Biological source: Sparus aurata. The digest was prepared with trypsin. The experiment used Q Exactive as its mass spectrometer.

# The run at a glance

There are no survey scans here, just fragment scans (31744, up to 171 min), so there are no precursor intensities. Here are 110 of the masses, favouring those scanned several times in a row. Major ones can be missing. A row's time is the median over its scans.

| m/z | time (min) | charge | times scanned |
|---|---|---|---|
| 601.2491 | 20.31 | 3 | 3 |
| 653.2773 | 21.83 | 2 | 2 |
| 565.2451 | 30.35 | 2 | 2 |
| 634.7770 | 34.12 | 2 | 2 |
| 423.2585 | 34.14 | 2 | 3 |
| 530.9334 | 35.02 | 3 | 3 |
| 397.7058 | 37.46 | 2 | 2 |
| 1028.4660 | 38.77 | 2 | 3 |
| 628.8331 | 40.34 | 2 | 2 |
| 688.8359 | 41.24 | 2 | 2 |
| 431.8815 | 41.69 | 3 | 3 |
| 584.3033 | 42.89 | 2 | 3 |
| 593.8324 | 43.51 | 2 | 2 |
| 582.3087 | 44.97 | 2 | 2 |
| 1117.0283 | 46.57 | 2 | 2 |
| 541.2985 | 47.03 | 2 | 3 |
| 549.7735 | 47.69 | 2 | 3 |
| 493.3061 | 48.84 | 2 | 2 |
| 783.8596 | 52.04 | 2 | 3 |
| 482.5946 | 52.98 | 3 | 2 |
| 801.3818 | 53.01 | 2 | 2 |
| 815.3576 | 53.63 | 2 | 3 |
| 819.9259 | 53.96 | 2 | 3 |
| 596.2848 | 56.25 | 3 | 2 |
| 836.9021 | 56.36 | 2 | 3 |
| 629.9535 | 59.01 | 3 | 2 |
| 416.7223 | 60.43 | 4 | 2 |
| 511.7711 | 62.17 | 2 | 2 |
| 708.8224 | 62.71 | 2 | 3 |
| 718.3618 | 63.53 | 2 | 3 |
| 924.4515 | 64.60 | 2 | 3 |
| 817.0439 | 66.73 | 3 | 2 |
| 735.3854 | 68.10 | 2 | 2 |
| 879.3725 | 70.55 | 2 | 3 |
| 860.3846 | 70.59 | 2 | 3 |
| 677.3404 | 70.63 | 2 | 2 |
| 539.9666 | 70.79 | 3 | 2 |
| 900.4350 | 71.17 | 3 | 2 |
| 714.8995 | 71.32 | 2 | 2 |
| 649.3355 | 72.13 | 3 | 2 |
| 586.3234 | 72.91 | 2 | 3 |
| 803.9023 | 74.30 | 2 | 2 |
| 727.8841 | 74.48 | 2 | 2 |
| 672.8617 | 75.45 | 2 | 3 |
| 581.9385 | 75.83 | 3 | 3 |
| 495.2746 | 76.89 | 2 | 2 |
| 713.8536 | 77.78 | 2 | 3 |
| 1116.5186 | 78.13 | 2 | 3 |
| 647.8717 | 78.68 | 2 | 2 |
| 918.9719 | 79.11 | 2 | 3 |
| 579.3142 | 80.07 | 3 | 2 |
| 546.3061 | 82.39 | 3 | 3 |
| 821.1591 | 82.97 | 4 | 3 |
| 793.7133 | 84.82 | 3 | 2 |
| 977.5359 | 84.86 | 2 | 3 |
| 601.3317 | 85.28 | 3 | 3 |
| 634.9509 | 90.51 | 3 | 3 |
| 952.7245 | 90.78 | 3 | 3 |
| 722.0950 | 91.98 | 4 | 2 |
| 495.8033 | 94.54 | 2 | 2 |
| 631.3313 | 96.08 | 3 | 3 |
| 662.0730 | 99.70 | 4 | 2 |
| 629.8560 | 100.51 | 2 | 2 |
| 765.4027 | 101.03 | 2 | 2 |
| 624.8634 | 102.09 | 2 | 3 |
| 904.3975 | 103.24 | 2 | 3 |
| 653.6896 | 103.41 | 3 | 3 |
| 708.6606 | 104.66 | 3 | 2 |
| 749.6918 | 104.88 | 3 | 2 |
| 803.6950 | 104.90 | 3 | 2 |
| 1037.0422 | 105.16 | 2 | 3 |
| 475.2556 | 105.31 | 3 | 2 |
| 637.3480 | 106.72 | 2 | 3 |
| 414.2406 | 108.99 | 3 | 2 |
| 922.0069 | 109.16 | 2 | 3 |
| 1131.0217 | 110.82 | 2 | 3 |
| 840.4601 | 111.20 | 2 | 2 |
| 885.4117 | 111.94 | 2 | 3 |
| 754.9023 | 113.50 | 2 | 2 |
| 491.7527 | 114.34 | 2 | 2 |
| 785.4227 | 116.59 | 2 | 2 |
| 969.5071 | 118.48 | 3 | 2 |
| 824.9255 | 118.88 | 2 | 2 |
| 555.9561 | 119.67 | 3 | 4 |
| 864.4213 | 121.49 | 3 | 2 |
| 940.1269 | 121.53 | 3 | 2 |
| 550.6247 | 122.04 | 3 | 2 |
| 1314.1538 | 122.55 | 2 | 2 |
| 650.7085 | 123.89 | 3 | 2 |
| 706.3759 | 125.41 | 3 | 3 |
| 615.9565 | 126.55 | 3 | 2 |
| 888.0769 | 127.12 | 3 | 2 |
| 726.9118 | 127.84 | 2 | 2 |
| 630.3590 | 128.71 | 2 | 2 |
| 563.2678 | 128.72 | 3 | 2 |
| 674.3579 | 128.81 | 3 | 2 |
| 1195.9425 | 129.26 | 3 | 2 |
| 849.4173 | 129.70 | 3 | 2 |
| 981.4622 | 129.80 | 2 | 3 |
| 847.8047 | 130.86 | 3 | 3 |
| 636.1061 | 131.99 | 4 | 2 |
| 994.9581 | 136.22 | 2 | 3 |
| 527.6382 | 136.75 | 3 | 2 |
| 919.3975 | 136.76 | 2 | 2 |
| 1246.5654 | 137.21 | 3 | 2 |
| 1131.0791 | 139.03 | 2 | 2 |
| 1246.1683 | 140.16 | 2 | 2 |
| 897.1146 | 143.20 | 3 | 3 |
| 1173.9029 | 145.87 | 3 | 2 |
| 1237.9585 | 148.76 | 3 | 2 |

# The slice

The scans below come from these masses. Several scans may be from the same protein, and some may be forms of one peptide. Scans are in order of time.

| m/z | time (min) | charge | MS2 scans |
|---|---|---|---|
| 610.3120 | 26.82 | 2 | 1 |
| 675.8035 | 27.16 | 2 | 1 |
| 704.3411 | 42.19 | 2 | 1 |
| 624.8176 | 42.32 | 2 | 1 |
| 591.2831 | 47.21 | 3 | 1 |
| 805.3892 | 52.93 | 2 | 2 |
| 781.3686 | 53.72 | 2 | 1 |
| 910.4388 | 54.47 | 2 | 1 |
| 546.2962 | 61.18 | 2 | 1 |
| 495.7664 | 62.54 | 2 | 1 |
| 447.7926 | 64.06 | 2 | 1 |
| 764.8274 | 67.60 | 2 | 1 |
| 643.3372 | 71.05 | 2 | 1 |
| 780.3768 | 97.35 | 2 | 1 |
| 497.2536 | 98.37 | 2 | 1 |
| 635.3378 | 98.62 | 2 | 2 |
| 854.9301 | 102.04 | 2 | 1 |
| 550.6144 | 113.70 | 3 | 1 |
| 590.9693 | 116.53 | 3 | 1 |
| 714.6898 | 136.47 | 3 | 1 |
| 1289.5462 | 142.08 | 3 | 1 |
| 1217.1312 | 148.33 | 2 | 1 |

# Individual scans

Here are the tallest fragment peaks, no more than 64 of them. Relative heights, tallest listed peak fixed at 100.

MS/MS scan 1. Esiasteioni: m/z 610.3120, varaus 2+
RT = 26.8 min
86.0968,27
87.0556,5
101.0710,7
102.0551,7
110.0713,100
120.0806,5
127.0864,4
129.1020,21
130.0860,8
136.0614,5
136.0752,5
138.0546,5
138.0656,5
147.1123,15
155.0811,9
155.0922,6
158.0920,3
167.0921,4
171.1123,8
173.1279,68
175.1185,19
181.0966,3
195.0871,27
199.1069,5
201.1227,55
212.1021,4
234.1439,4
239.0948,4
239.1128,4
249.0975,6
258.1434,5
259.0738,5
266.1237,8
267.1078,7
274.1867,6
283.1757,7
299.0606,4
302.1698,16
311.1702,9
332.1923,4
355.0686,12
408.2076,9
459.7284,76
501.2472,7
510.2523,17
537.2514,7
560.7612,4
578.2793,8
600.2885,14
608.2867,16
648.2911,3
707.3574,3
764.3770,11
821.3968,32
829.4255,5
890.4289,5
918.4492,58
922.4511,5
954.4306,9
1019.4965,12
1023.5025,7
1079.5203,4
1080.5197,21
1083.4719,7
Interpreted peaks: 86.0968 L/I immonium | 102.0551 E immonium | 127.0864 internal PG-CO | 129.1020 y1-H2O | 130.0860 y1-NH3 | 147.1123 y1 | 155.0811 internal PG | 171.1123 internal VA | 173.1279 a2 | 181.0966 internal TP-H2O | 199.1069 internal TP | 201.1227 b2 | 212.1021 internal PGG | 234.1439 y2 | 302.1698 b3 | 311.1702 internal PGGV | 408.2076 y4 | 459.7284 y10 2+ | 501.2472 y11-H2O 2+ | 510.2523 y11 2+ | 537.2514 y5 | 608.2867 y6 | 707.3574 y7 | 764.3770 y8 | 821.3968 y9 | 918.4492 y10 | 1019.4965 y11
Sequences that fit:
#1 SITPGGVAESSSK	0.99

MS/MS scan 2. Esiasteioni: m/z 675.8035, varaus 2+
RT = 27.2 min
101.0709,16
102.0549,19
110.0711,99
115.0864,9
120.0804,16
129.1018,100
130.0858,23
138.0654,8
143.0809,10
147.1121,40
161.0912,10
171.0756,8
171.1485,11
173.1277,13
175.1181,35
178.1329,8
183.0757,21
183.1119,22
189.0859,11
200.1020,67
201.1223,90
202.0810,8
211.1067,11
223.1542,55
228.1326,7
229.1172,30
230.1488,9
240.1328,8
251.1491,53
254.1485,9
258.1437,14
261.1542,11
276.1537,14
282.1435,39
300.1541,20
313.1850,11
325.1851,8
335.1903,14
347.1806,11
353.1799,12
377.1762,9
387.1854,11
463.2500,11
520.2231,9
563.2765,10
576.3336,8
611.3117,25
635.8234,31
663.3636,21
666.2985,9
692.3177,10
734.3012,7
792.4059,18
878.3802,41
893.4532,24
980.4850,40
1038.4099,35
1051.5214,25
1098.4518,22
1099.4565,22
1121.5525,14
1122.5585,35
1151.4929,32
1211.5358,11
Interpreted peaks: 101.0709 Q immonium | 102.0549 E immonium | 175.1181 y1 | 183.0757 b2-NH3 | 200.1020 b2 | 313.1850 b3 | 377.1762 y3 | 563.2765 y5 | 692.3177 y6 | 878.3802 y8 | 1038.4099 y9 | 1151.4929 y10
Sequences that fit:
#1 AQLC(cam)GEESVSDR	0.99
Probably co-isolated: EVAASTESLQTSK/2 at m/z 675.84, with 147.1121 y1 | 229.1172 b2 | 300.1541 b3 | 335.1903 y3 | 463.2500 y4 | 576.3336 y5 | 663.3636 y6 | 792.4059 y7 | 893.4532 y8 | 980.4850 y9 | 1051.5214 y10 | 1122.5585 y11

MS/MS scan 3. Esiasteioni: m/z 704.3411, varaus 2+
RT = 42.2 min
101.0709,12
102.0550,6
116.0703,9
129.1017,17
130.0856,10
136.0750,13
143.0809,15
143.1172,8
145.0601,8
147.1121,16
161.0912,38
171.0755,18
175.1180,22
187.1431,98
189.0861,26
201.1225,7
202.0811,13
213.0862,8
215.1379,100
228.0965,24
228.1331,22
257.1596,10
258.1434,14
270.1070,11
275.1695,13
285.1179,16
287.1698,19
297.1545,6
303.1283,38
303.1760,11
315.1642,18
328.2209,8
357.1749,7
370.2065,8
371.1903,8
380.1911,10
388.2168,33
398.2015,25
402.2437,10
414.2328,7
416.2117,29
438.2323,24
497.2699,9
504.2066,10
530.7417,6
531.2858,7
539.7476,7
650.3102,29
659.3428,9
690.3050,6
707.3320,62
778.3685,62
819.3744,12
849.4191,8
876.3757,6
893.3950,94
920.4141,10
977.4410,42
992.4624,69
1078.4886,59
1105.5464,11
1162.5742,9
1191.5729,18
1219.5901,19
Interpreted peaks: 101.0709 Q immonium | 129.1017 y1-H2O | 130.0856 y1-NH3 | 136.0750 Y immonium | 145.0601 internal SG | 147.1121 y1 | 161.0912 a2 | 171.0755 b2-H2O | 189.0861 b2 | 202.0811 internal SGG | 213.0862 internal PD | 228.0965 b3-H2O | 228.1331 internal GGL | 257.1596 y2-H2O | 258.1434 y2-NH3 | 270.1070 internal GPD | 275.1695 y2 | 285.1179 b4-H2O | 303.1283 b4 | 315.1642 internal SGGL | 388.2168 a5 | 398.2015 b5-H2O | 416.2117 b5 | 438.2323 y3 | 497.2699 b6-H2O | 504.2066 internal PDYQ | 650.3102 y5 | 690.3050 y6-NH3 | 707.3320 y6 | 778.3685 y7 | 876.3757 y8-NH3 | 893.3950 y8 | 992.4624 y9 | 1105.5464 y10 | 1162.5742 y11 | 1219.5901 y12
Sequences that fit:
#1 TSGGLVDAGPDYQK	0.99

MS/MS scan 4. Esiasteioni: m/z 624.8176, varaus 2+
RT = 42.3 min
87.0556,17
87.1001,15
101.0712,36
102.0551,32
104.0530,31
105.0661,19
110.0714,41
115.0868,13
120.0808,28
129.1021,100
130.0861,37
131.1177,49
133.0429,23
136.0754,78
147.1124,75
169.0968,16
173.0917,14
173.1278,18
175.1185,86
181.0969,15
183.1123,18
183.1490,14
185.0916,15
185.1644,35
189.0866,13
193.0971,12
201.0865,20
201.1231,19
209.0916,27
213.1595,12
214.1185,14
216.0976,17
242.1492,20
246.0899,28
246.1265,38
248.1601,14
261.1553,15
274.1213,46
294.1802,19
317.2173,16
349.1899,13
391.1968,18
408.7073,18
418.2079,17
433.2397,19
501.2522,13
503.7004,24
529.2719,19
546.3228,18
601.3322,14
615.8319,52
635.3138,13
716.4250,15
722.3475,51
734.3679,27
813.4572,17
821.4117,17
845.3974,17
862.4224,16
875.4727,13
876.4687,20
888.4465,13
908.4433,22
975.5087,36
Interpreted peaks: 87.0556 N immonium | 101.0712 Q immonium | 129.1021 y1-H2O | 130.0861 y1-NH3 | 133.0429 C(cam) immonium | 147.1124 y1 | 246.1265 a2 | 274.1213 b2 | 317.2173 y3 | 734.3679 y7 | 845.3974 y8-NH3 | 862.4224 y8 | 975.5087 y9
Sequences that fit:
#1 IC(cam)LQNTSDGIK	0.99

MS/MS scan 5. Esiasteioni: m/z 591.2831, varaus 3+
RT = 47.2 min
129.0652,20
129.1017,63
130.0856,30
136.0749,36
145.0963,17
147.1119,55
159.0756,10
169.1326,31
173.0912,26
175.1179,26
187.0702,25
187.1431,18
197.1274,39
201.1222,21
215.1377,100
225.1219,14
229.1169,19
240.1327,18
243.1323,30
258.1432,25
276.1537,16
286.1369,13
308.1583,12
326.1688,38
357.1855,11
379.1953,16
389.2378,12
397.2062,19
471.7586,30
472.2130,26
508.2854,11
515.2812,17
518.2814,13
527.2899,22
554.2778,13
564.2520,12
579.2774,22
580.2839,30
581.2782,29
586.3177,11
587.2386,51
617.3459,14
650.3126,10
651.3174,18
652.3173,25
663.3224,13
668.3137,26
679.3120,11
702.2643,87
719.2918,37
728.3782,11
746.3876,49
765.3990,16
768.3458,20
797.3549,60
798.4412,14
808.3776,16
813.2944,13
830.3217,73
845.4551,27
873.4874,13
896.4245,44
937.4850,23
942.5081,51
Interpreted peaks: 129.1017 y1-H2O | 130.0856 y1-NH3 | 147.1119 y1 | 258.1432 y2-H2O | 276.1537 y2 | 308.1583 internal PVE-H2O | 326.1688 internal PVE | 357.1855 b3 | 389.2378 y3 | 471.7586 y8 2+ | 472.2130 b4 | 518.2814 y4 | 554.2778 internal PVEVE | 587.2386 b5 | 617.3459 y5 | 702.2643 b6 | 728.3782 y6-H2O | 746.3876 y6 | 813.2944 b7-NH3 | 830.3217 b7 | 845.4551 y7 | 942.5081 y8
Sequences that fit:
#1 READDDQPVEVELEK	0.99

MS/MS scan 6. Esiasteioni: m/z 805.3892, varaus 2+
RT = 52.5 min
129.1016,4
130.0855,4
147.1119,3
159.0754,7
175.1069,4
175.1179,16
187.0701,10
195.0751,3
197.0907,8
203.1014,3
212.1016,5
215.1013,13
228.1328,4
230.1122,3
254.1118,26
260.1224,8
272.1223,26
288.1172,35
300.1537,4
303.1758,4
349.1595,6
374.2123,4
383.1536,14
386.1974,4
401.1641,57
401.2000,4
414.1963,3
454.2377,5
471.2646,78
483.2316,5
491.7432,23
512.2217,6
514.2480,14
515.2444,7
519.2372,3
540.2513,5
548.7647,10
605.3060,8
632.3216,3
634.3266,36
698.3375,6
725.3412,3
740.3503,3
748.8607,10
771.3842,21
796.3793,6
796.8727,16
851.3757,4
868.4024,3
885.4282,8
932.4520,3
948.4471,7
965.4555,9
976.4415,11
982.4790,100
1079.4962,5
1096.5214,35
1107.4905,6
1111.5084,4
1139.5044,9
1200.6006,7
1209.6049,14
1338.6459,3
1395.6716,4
Interpreted peaks: 159.0754 internal TG | 175.1179 y1 | 187.0701 internal GE | 197.0907 b2-H2O | 212.1016 internal NP | 215.1013 b2 | 228.1328 internal LN | 254.1118 b3-H2O | 272.1223 b3 | 288.1172 internal TGE | 300.1537 internal GEL | 303.1758 y2 | 349.1595 internal PNH | 374.2123 y3 | 383.1536 b4-H2O | 401.1641 b4 | 401.2000 internal TGEL | 414.1963 internal GELN | 454.2377 y4-NH3 | 471.2646 y4 | 483.2316 y8-NH3 2+ | 491.7432 y8 2+ | 512.2217 internal PNHY | 514.2480 b5 | 540.2513 y9-NH3 2+ | 548.7647 y9 2+ | 605.3060 y10 2+ | 634.3266 y5 | 698.3375 y12 2+ | 725.3412 b7 | 740.3503 y13-NH3 2+ | 748.8607 y13 2+ | 771.3842 y6 | 796.3793 precursor-H2O 2+ | 796.8727 precursor-NH3 2+ | 868.4024 y7-NH3 | 885.4282 y7 | 948.4471 a9 | 965.4555 y8-NH3 | 976.4415 b9 | 982.4790 y8 | 1079.4962 y9-NH3 | 1096.5214 y9 | 1111.5084 a10 | 1139.5044 b10 | 1209.6049 y10 | 1338.6459 y11 | 1395.6716 y12
Sequences that fit:
#1 (ac)-ATGELNPNHYPAQR	0.99

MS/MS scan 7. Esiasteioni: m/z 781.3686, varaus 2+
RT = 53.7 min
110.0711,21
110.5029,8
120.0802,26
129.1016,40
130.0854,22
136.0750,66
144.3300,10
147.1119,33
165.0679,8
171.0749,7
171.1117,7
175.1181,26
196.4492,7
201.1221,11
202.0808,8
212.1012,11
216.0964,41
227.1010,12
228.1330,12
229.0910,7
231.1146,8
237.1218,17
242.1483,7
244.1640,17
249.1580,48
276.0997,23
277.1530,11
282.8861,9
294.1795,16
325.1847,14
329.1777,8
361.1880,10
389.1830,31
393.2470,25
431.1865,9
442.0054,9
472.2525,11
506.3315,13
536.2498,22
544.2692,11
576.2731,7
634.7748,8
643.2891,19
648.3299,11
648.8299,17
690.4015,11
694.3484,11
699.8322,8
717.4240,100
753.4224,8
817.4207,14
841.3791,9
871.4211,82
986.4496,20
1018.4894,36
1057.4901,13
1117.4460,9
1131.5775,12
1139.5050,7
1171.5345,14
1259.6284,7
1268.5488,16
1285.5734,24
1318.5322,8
Interpreted peaks: 120.0802 F immonium | 129.1016 y1-H2O | 130.0854 y1-NH3 | 136.0750 Y immonium | 147.1119 y1 | 249.1580 a2 | 277.1530 b2 | 294.1795 y2 | 576.2731 b5 | 634.7748 b10 2+ | 643.2891 y10 2+ | 694.3484 y5 | 699.8322 y11 2+ | 986.4496 y7 | 1057.4901 y8 | 1139.5050 b9 | 1171.5345 y9 | 1268.5488 b10 | 1285.5734 y10
Sequences that fit:
#1 YLNNAYERDEFK	0.99

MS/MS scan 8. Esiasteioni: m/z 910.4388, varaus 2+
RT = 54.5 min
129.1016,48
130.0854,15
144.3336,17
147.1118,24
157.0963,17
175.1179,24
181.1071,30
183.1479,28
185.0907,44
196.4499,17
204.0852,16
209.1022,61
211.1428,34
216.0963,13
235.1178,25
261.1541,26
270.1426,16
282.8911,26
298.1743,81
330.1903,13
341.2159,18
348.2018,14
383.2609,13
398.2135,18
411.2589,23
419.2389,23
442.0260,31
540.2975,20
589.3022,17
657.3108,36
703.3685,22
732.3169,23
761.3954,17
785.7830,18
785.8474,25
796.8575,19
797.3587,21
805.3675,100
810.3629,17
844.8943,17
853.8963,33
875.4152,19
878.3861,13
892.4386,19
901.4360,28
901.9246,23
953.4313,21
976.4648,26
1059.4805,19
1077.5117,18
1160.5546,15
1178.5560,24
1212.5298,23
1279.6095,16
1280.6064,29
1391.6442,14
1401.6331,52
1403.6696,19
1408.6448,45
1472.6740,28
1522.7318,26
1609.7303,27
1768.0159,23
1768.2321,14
Interpreted peaks: 129.1016 y1-H2O | 130.0854 y1-NH3 | 147.1118 y1 | 183.1479 a2 | 211.1428 b2 | 261.1541 y2 | 330.1903 b3-H2O | 348.2018 b3 | 398.2135 y3 | 419.2389 b4 | 657.3108 y5 | 761.3954 b8 | 796.8575 y15-NH3 2+ | 797.3587 y15-NH3 2+ 13C | 805.3675 y15 2+ | 844.8943 y16-H2O 2+ | 853.8963 y16 2+ | 901.4360 precursor-H2O 2+ | 901.9246 precursor-NH3 2+ | 1059.4805 y9 | 1401.6331 y13 | 1472.6740 y14 | 1609.7303 y15
Sequences that fit:
#1 LPHAGGEVSLSDMQHNK	0.99

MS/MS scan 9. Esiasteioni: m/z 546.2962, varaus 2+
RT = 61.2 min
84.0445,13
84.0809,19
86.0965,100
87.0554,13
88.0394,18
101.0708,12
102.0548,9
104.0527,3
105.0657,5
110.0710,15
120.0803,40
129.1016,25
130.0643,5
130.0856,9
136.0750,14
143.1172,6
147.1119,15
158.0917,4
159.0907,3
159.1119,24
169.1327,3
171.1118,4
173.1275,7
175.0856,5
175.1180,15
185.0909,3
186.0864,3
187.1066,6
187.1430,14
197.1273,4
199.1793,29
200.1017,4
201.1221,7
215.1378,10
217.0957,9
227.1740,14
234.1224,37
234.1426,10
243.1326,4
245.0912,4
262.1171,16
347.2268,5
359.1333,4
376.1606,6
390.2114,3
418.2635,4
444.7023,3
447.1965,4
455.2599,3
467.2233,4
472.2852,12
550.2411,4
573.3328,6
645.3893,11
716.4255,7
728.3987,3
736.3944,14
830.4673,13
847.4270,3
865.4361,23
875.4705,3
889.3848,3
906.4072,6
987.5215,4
Interpreted peaks: 84.0809 K-NH3 immonium | 86.0965 L/I immonium | 87.0554 a1 | 120.0803 F immonium | 129.1016 y1-H2O | 130.0856 y1-NH3 | 143.1172 internal AV-CO | 147.1119 y1 | 158.0917 internal NA-CO | 171.1118 internal AV | 173.1275 internal LS-CO | 186.0864 internal NA | 200.1017 internal GAA | 201.1221 internal LS | 234.1224 a2 | 234.1426 y2 | 245.0912 b2-NH3 | 262.1171 b2 | 347.2268 y3 | 359.1333 b3-NH3 | 376.1606 b3 | 418.2635 y4 | 447.1965 b4 | 645.3893 y7 | 716.4255 y8 | 830.4673 y9
Sequences that fit:
#1 NFNAVGAALSK	0.99
Probably co-isolated: LLEYTPVTR/2 at m/z 546.31, with 175.1180 y1 | 227.1740 b2 | 472.2852 y4 | 573.3328 y5 | 736.3944 y6 | 865.4361 y7

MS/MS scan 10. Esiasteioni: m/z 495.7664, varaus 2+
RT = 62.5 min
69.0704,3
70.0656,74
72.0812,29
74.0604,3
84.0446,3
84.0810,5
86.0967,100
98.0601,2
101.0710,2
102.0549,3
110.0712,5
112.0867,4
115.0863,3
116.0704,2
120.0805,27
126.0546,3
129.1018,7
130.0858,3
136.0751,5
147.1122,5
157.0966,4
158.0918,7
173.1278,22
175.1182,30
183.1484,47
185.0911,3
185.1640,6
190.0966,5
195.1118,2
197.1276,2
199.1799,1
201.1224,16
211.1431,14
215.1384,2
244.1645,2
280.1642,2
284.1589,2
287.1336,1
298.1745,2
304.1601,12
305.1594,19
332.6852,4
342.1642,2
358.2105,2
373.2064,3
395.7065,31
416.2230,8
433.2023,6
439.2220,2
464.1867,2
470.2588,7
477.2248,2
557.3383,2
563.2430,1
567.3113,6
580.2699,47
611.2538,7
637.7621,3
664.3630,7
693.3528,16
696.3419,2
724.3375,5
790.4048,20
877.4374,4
Interpreted peaks: 70.0656 P immonium | 84.0446 E-H2O immonium | 86.0967 L/I immonium | 102.0549 E immonium | 112.0867 R-NH3 immonium | 120.0805 F immonium | 157.0966 internal SP-CO | 158.0918 y1-NH3 | 173.1278 a2 | 175.1182 y1 | 183.1484 internal PI-CO | 185.0911 internal SP | 201.1224 b2 | 211.1431 internal PI | 280.1642 b3-H2O | 287.1336 y2-NH3 | 298.1745 b3 | 304.1601 y2 | 358.2105 internal PIF | 395.7065 y6 2+ | 433.2023 y3 | 439.2220 y7 2+ | 563.2430 y4-NH3 | 580.2699 y4 | 693.3528 y5 | 790.4048 y6 | 877.4374 y7
Sequences that fit:
#1 ISPIFEER	0.99

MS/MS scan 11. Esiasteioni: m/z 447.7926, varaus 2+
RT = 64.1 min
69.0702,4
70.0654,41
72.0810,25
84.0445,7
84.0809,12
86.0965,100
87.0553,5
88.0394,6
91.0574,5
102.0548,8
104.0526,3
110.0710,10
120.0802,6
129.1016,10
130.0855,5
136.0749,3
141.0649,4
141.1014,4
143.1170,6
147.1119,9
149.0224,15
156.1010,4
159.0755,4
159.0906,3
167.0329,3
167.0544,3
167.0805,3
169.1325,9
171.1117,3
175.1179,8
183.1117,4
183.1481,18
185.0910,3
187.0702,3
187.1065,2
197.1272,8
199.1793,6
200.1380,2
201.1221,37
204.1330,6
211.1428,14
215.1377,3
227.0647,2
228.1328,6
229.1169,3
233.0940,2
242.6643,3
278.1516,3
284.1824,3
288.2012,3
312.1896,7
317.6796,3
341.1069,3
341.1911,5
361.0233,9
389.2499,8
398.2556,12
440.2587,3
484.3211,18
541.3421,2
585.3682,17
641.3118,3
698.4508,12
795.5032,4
Interpreted peaks: 70.0654 P immonium | 72.0810 V immonium | 86.0965 L/I immonium | 169.1325 a2 | 175.1179 y1 | 183.1481 internal PL-CO | 197.1272 b2 | 211.1428 internal PL | 215.1377 internal LT | 242.6643 y4 2+ | 284.1824 y5-H2O 2+ | 288.2012 y2 | 312.1896 internal PLT | 389.2499 y7-H2O 2+ | 398.2556 y7 2+ | 484.3211 y4 | 585.3682 y5 | 698.4508 y6 | 795.5032 y7
Sequences that fit:
#1 VPLTPVLR	0.99

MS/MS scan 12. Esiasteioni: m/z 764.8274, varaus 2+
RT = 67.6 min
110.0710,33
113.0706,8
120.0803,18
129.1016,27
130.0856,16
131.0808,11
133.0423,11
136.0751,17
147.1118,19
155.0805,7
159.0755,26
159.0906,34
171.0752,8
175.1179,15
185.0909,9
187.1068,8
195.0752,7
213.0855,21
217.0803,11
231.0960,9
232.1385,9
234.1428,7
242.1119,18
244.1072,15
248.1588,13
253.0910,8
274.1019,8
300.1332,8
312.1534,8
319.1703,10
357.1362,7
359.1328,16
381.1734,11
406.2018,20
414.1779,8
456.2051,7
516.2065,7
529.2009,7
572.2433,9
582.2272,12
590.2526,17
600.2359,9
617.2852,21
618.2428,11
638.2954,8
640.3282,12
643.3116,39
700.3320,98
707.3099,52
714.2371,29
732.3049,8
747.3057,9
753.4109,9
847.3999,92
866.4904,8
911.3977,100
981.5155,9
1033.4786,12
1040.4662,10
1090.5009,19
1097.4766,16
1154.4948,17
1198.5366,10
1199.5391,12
Interpreted peaks: 120.0803 F immonium | 131.0808 a2 | 159.0755 b2 | 159.0906 W immonium | 175.1179 y1 | 232.1385 y2 | 242.1119 b3-H2O | 274.1019 internal TDG | 319.1703 y3 | 357.1362 b4-H2O | 359.1328 internal DGW | 406.2018 y4 | 456.2051 y9 2+ | 590.2526 a6 | 600.2359 b6-H2O | 618.2428 b6 | 643.3116 y7-CH4SO | 700.3320 y8-CH4SO | 707.3099 y7 | 747.3057 b7-H2O | 847.3999 y9-CH4SO | 911.3977 y9 | 1033.4786 y10-CH4SO | 1090.5009 y11-CH4SO | 1097.4766 y10 | 1154.4948 y11
Sequences that fit:
#1 ASTDGWFGPGM(ox)SSGR	0.98

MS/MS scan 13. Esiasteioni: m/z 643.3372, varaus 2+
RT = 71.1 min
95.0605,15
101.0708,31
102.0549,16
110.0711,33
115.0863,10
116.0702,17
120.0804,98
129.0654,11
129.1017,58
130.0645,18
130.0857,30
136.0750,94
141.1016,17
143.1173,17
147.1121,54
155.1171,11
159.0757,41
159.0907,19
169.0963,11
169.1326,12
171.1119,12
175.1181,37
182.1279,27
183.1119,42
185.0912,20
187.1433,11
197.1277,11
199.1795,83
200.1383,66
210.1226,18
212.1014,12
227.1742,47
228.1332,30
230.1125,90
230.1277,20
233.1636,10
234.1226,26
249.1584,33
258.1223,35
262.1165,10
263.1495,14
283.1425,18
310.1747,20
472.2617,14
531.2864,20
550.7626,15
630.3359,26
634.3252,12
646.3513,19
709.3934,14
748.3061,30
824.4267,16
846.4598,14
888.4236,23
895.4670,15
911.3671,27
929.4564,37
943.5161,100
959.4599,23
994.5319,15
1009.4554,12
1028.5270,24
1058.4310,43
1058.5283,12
Interpreted peaks: 101.0708 a1 | 120.0804 F immonium | 129.1017 y1-H2O | 130.0857 y1-NH3 | 136.0750 Y immonium | 147.1121 y1 | 200.1383 a2 | 210.1226 b2-H2O | 228.1332 b2 | 310.1747 b3-NH3 | 634.3252 precursor-H2O 2+ | 824.4267 y7-CH4SO | 888.4236 y7 | 895.4670 y8-CH4SO | 959.4599 y8 | 994.5319 y9-CH4SO | 1058.5283 y9
Sequences that fit:
#1 QVVAGM(ox)NYFIK	0.90

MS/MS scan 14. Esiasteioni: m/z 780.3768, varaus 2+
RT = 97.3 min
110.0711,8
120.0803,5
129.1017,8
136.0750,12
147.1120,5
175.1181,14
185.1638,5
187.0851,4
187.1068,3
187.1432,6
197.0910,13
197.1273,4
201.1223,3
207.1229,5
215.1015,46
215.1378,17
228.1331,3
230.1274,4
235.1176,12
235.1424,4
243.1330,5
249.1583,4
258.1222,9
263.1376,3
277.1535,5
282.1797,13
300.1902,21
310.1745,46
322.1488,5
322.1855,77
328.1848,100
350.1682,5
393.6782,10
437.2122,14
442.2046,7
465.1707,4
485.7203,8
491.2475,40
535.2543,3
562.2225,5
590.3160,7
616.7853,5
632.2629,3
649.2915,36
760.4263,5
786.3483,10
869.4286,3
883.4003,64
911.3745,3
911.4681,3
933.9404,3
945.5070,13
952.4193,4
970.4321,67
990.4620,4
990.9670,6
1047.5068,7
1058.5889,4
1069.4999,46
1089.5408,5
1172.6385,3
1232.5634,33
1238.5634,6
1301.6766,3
Interpreted peaks: 110.0711 H immonium | 120.0803 F immonium | 136.0750 Y immonium | 175.1181 y1 | 187.1068 a2 | 187.1432 internal TL-CO | 197.0910 b2-H2O | 197.1273 internal TL-H2O | 207.1229 internal PH-CO | 215.1015 b2 | 215.1378 internal TL | 235.1176 internal PH | 235.1424 internal YV-CO | 249.1583 internal LY-CO | 263.1376 internal YV | 277.1535 internal LY | 300.1902 a3 | 310.1745 b3-H2O | 322.1488 internal SPH | 322.1855 y2 | 328.1848 b3 | 350.1682 internal YVS | 393.6782 y6 2+ | 437.2122 y3 | 442.2046 y7 2+ | 465.1707 internal HPDD | 485.7203 y8 2+ | 491.2475 b4 | 535.2543 y9 2+ | 562.2225 internal PHPDD | 590.3160 b5 | 616.7853 y10 2+ | 632.2629 y5-NH3 | 649.2915 y5 | 786.3483 y6 | 883.4003 y7 | 952.4193 y8-H2O | 970.4321 y8 | 1069.4999 y9 | 1232.5634 y10 | 1238.5634 b11
Sequences that fit:
#1 (ac)-ATLYVSPHPDDFR	0.99

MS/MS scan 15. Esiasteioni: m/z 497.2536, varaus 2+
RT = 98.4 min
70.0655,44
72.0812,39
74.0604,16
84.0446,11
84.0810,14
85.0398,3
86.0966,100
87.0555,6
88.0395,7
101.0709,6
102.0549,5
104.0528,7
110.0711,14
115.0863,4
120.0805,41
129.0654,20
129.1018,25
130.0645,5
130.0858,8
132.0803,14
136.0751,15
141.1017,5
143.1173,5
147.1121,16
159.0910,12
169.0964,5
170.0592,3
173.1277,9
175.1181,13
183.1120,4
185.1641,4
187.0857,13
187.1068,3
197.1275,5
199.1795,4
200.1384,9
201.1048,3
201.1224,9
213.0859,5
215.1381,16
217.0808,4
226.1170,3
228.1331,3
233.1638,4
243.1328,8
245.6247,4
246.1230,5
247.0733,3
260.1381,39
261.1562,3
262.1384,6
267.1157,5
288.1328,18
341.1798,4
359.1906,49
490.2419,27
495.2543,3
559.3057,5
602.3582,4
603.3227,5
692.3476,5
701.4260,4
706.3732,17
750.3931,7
Interpreted peaks: 70.0655 P immonium | 74.0604 a1 | 84.0810 K-NH3 immonium | 86.0966 L/I immonium | 88.0395 D immonium | 120.0805 F immonium | 129.1018 y1-H2O | 130.0858 y1-NH3 | 147.1121 y1 | 159.0910 W immonium | 173.1277 internal SI-CO | 183.1120 internal SI-H2O | 201.1224 internal SI | 213.0859 internal PD | 260.1381 a2 | 262.1384 y2 | 288.1328 b2 | 341.1798 y3-H2O | 359.1906 y3 | 559.3057 y5 | 706.3732 y6
Sequences that fit:
#1 TWFSIPDK	0.99

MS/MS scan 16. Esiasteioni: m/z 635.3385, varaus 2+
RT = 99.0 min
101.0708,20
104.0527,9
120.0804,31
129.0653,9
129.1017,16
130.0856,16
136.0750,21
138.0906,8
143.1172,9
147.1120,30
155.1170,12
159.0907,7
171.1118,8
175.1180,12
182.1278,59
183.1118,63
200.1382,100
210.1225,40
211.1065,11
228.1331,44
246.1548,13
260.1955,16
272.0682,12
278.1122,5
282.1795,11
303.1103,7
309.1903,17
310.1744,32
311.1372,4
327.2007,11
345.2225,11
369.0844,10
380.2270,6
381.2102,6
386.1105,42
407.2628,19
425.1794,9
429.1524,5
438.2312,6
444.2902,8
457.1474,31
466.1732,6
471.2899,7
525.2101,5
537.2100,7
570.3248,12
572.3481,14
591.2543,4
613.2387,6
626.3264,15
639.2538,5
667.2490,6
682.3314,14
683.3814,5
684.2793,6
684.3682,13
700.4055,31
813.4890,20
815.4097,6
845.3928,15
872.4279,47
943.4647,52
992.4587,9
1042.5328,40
Against scan 13, this peptide measures about 16.00 Da lighter. Recurring here: scan 13's b2 and y1. Shifted by that mass: that scan's y7 to 872.4279, y8 to 943.4647, y9 to 1042.5328.
Interpreted peaks: 101.0708 a1 | 104.0527 M immonium | 120.0804 F immonium | 129.0653 internal AG | 129.1017 y1-H2O | 130.0856 y1-NH3 | 136.0750 Y immonium | 143.1172 internal VA-CO | 147.1120 y1 | 171.1118 internal VA | 200.1382 a2 | 210.1225 b2-H2O | 211.1065 b2-NH3 | 228.1331 b2 | 260.1955 y2 | 278.1122 internal NY | 303.1103 internal GMN | 309.1903 b3-H2O | 310.1744 b3-NH3 | 311.1372 internal YF | 327.2007 b3 | 380.2270 b4-H2O | 381.2102 b4-NH3 | 407.2628 y3 | 425.1794 internal NYF | 438.2312 b5-NH3 | 466.1732 internal GMNY | 570.3248 y4 | 626.3264 precursor-H2O 2+ | 682.3314 b7-H2O | 684.3682 y5 | 815.4097 y6 | 845.3928 b8-H2O | 872.4279 y7 | 943.4647 y8 | 992.4587 b9-H2O | 1042.5328 y9
Sequences that fit:
#1 QVVAGMNYFIK	0.99

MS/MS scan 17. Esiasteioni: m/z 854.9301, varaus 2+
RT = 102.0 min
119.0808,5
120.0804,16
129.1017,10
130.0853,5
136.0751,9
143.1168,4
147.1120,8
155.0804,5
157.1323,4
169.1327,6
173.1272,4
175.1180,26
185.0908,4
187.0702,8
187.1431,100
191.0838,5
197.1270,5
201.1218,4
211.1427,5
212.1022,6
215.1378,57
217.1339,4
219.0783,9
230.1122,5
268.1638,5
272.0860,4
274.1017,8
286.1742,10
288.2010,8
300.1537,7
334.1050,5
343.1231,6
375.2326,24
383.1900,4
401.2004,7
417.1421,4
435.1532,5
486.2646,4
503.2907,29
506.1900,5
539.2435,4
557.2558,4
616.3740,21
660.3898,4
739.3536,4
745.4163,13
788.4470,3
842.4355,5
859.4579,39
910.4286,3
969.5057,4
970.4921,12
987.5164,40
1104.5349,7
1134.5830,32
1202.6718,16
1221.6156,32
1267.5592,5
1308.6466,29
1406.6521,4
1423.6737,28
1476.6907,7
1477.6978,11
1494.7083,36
Interpreted peaks: 120.0804 F immonium | 173.1272 internal SI-CO | 175.1180 y1 | 187.0702 internal AD | 187.1431 a2 | 197.1270 b2-H2O | 201.1218 internal SI | 215.1378 b2 | 268.1638 b3-H2O | 274.1017 internal ADS | 286.1742 b3 | 288.2010 y2 | 300.1537 internal LAD | 375.2326 y3 | 383.1900 b4-H2O | 401.2004 b4 | 486.2646 y4-NH3 | 503.2907 y4 | 557.2558 b6-H2O | 616.3740 y5 | 745.4163 y6 | 842.4355 y7-NH3 | 859.4579 y7 | 969.5057 y8-H2O | 970.4921 y8-NH3 | 987.5164 y8 | 1134.5830 y9 | 1221.6156 y10 | 1308.6466 y11 | 1406.6521 y12-NH3 | 1423.6737 y12 | 1476.6907 y13-H2O | 1477.6978 y13-H2O 13C | 1494.7083 y13
Sequences that fit:
#1 TLADSSFQNEIQSIR	0.99
Probably co-isolated: M(ox)ADTAPFAVQAEVTLK/2 at m/z 854.43, with 147.1120 y1 | 219.0783 b2 | 334.1050 b3 | 435.1532 b4 | 506.1900 b5 | 660.3898 y6 | 788.4470 y7 | 1202.6718 y11

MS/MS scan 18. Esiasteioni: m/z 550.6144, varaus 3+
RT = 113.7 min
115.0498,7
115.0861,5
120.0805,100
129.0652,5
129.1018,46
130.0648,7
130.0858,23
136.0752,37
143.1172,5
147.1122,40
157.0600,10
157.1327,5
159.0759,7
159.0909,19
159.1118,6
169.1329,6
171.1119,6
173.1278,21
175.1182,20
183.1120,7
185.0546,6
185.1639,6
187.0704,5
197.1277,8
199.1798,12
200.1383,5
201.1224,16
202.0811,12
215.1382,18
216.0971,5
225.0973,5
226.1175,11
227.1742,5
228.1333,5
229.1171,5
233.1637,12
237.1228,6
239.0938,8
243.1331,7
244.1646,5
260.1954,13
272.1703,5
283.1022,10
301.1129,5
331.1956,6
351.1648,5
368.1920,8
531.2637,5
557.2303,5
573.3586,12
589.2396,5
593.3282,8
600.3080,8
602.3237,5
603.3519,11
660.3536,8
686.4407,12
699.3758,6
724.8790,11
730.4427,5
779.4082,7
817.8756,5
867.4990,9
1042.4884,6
Interpreted peaks: 120.0805 F immonium | 129.1018 y1-H2O | 130.0858 y1-NH3 | 147.1122 y1 | 159.0909 W immonium | 185.0546 b2-NH3 | 202.0811 b2 | 260.1954 y2 | 557.2303 b5-NH3 | 593.3282 y5 | 660.3536 y11 2+ | 724.8790 y12 2+ | 779.4082 y6
Sequences that fit:
#1 SNESRPVTWADFLK	0.90

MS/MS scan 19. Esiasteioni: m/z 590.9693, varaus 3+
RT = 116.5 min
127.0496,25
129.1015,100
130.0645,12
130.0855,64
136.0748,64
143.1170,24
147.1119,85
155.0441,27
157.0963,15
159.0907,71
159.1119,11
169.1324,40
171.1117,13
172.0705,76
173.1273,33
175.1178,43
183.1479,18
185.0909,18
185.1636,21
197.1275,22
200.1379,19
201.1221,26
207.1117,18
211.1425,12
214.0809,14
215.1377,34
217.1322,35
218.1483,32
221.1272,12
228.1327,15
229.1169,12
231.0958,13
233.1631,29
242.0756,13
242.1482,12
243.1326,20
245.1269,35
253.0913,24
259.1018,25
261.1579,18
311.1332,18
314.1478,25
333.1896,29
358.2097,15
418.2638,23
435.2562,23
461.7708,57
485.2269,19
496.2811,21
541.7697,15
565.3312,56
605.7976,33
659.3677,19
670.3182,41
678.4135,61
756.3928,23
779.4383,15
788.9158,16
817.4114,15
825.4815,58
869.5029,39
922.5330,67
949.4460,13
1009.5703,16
Interpreted peaks: 127.0496 b2 2+ | 129.1015 y1-H2O | 130.0855 y1-NH3 | 147.1119 y1 | 159.0907 W immonium | 253.0913 b2 | 333.1896 y2 | 485.2269 b8 2+ | 541.7697 b9 2+ | 605.7976 b10 2+ | 670.3182 b11 2+ | 817.4114 y13 2+
Sequences that fit:
#1 HDLGRENFIQEVWK	0.99
Probably co-isolated: GNSPFIFSLAK/2 at m/z 590.82, with 172.0705 b2 | 218.1483 y2 | 259.1018 b3 | 418.2638 y4 | 565.3312 y5 | 678.4135 y6 | 825.4815 y7 | 922.5330 y8 | 1009.5703 y9

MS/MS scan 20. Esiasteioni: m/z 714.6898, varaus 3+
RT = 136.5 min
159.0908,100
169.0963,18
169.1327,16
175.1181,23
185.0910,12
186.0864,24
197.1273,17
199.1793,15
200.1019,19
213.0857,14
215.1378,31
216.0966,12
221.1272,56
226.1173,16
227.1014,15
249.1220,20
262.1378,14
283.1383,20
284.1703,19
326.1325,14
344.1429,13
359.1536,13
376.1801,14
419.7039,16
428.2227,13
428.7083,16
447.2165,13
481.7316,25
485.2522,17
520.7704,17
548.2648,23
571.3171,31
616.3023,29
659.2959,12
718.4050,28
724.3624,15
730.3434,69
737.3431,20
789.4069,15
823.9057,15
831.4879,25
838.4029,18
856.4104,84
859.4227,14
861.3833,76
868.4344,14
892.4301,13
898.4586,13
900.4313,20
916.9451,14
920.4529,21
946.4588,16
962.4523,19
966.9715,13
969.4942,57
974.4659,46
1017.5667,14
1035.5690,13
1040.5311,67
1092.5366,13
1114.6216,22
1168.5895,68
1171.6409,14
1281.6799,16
Interpreted peaks: 200.1019 internal AQ | 284.1703 y2 | 326.1325 b3-H2O | 344.1429 b3 | 419.7039 b7-H2O 2+ | 428.2227 y4 | 428.7083 b7 2+ | 485.2522 b8 2+ | 520.7704 b9 2+ | 616.3023 y6 | 730.3434 y7 | 838.4029 b7-H2O | 856.4104 b7 | 861.3833 y8 | 969.4942 b8 | 974.4659 y9 | 1040.5311 b9 | 1168.5895 b10 | 1281.6799 b11
Sequences that fit:
#1 (ac)-ATEVRQELAQLMNSTGSHK	0.99
Probably co-isolated: TFTTQETITNAESARDWLLQTANDK/4 at m/z 714.35, with 249.1220 b2 | 262.1378 y2 | 376.1801 y3 | 447.2165 y4 | 548.2648 y5 | 789.4069 y7

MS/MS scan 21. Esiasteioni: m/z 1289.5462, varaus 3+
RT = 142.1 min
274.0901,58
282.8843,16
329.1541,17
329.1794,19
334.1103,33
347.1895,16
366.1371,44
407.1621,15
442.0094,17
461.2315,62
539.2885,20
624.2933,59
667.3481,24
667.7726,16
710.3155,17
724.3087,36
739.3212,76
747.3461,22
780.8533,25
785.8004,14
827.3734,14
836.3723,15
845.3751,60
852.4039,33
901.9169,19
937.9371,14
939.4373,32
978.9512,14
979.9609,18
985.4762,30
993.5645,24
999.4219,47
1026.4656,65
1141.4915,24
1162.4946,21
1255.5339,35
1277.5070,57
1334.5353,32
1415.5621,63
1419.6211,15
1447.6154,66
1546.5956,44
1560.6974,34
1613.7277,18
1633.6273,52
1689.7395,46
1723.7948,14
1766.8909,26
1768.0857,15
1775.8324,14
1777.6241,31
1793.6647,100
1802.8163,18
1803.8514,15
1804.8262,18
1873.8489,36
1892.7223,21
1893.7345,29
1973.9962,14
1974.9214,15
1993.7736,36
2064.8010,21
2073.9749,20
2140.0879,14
Interpreted peaks: 329.1541 b3 | 329.1794 y3-H2O | 347.1895 y3 | 461.2315 y4 | 539.2885 b5 | 624.2933 y5 | 667.3481 b6 | 667.7726 b12 2+ | 724.3087 b13 2+ | 739.3212 y6 | 780.8533 b14 2+ | 827.3734 b7 | 836.3723 b15-H2O 2+ | 845.3751 b15 2+ | 852.4039 y7 | 901.9169 b16 2+ | 939.4373 y8 | 978.9512 b18-H2O 2+ | 999.4219 b9 | 1026.4656 y9 | 1141.4915 y10 | 1162.4946 b10 | 1255.5339 y11 | 1277.5070 b11 | 1334.5353 b12 | 1415.5621 y12 | 1419.6211 a13 | 1447.6154 b13 | 1546.5956 y13 | 1560.6974 b14 | 1633.6273 y14 | 1689.7395 b15 | 1793.6647 y15 | 1802.8163 b16 | 1873.8489 b17 | 1892.7223 y16 | 1893.7345 y16 13C | 1974.9214 b18 | 1993.7736 y17 | 2064.8010 y18 | 2073.9749 b19
Sequences that fit:
#1 GDRPIQC(cam)GDYDGLLELATVC(cam)SMC(cam)NDSSLDYNEAK	0.90

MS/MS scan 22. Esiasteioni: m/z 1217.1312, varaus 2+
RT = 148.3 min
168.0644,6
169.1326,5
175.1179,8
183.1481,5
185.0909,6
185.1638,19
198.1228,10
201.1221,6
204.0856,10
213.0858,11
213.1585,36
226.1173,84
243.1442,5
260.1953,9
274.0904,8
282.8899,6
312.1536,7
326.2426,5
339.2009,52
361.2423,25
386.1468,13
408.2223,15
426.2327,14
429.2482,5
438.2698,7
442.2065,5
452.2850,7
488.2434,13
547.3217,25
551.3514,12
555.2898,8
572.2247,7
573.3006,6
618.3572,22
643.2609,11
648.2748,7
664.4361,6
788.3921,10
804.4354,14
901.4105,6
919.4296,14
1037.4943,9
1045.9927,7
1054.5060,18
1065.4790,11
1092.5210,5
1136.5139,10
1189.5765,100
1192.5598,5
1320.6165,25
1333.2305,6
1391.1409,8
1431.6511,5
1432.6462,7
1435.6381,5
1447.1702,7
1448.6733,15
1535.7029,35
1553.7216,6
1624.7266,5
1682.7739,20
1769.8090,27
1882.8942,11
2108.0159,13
Interpreted peaks: 185.1638 a2 | 198.1228 internal PQ-CO | 201.1221 internal LS | 213.1585 b2 | 226.1173 internal PQ | 260.1953 y2 | 326.2426 b3 | 339.2009 internal LPQ | 361.2423 y3 | 386.1468 internal PC(cam)Q | 426.2327 internal PQLS | 452.2850 internal LLPQ | 547.3217 y4 | 551.3514 b5 | 572.2247 internal PC(cam)QW | 573.3006 internal PQLSF | 618.3572 y5 | 643.2609 internal PC(cam)QWA | 664.4361 b6 | 804.4354 y6 | 1045.9927 y17-NH3 2+ | 1054.5060 y17 2+ | 1092.5210 y8 | 1189.5765 y9 | 1320.6165 y10 | 1431.6511 y11-NH3 | 1432.6462 y11-NH3 13C | 1448.6733 y11 | 1535.7029 y12 | 1682.7739 y13 | 1769.8090 y14 | 1882.8942 y15 | 2108.0159 y17
Sequences that fit:
#1 VLLPQLSFSQMPC(cam)QWAWTLK	0.99

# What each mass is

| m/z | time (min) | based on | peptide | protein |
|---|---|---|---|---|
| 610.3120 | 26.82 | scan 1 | SITPGGVAESSSK | PTPN13 |
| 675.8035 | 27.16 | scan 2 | AQLC(cam)GEESVSDR | VARS1 |
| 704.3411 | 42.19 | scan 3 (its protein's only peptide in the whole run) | TSGGLVDAGPDYQK | ATP5J (rests on one peptide) |
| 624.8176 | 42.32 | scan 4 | IC(cam)LQNTSDGIK | PTPN13 |
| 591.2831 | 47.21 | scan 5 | READDDQPVEVELEK | PHF24 |
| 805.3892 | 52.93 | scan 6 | (ac)-ATGELNPNHYPAQR | Cystatin LXN-type domain-containing protein (A0A671VXW4) |
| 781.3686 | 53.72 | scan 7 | YLNNAYERDEFK | clic2 |
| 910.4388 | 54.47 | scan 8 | LPHAGGEVSLSDMQHNK | Cystatin-B (A0A671WCN9) |
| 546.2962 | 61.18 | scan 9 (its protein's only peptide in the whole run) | NFNAVGAALSK | VPS33A (rests on one peptide) |
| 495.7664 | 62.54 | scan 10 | ISPIFEER | FUCA2 |
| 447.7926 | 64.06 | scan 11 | VPLTPVLR | ATP2A3 |
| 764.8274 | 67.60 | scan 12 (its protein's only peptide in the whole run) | ASTDGWFGPGM(ox)SSGR | Superoxide dismutase copper/zinc binding domain-containing protein (A0A671W5F9) (rests on one peptide) |
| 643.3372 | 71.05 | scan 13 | QVVAGM(ox)NYFIK | Cystatin-B (A0A671WCN9) |
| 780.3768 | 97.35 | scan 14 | (ac)-ATLYVSPHPDDFR | VARS1 |
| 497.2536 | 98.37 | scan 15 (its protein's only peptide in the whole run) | TWFSIPDK | dhfr (rests on one peptide) |
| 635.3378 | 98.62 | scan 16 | QVVAGMNYFIK | Cystatin-B (A0A671WCN9) |
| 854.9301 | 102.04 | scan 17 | TLADSSFQNEIQSIR | FERMT3 |
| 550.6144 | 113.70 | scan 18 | SNESRPVTWADFLK | PHF24 |
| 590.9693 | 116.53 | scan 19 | HDLGRENFIQEVWK | VARS1 |
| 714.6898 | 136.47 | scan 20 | (ac)-ATEVRQELAQLMNSTGSHK | COPS4 |
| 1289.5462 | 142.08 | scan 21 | GDRPIQC(cam)GDYDGLLELATVC(cam)SMC(cam)NDSSLDYNEAK | ATP2A3 |
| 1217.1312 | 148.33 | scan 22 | VLLPQLSFSQMPC(cam)QWAWTLK | FUCA2 |

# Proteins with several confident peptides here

- Scans 1 and 4: 2 peptides of Protein tyrosine phosphatase non-receptor type 13 (PTPN13, A0A671VDI0). These scans cover residues 837-847 and 2035-2047 of its 2536 residues.
- Scans 2, 14 and 19: 3 peptides of Valine--tRNA ligase (VARS1, A0A671YKS2). These scans cover residues 2-14, 414-427 and 981-992 of its 1277 residues.
- Scans 5 and 18: 2 peptides of PHD finger protein 24 (PHF24, A0A671V664). These scans cover residues 125-139 and 385-398 of its 420 residues.
- Scans 8, 13 and 16: 2 peptides of Cystatin-B (LOC115570104, A0A671WCN9). These scans cover residues 48-58 and 75-91 of its 100 residues.
- Scans 10 and 22: 2 peptides of Alpha-L-fucosidase (FUCA2, A0A671WFC5). These scans cover residues 337-344 and 434-453 of its 458 residues.
- Scans 11 and 21: 2 peptides of Calcium-transporting ATPase (ATP2A3, A0A671TVP8). These scans cover residues 392-425 and 526-533 of its 1073 residues.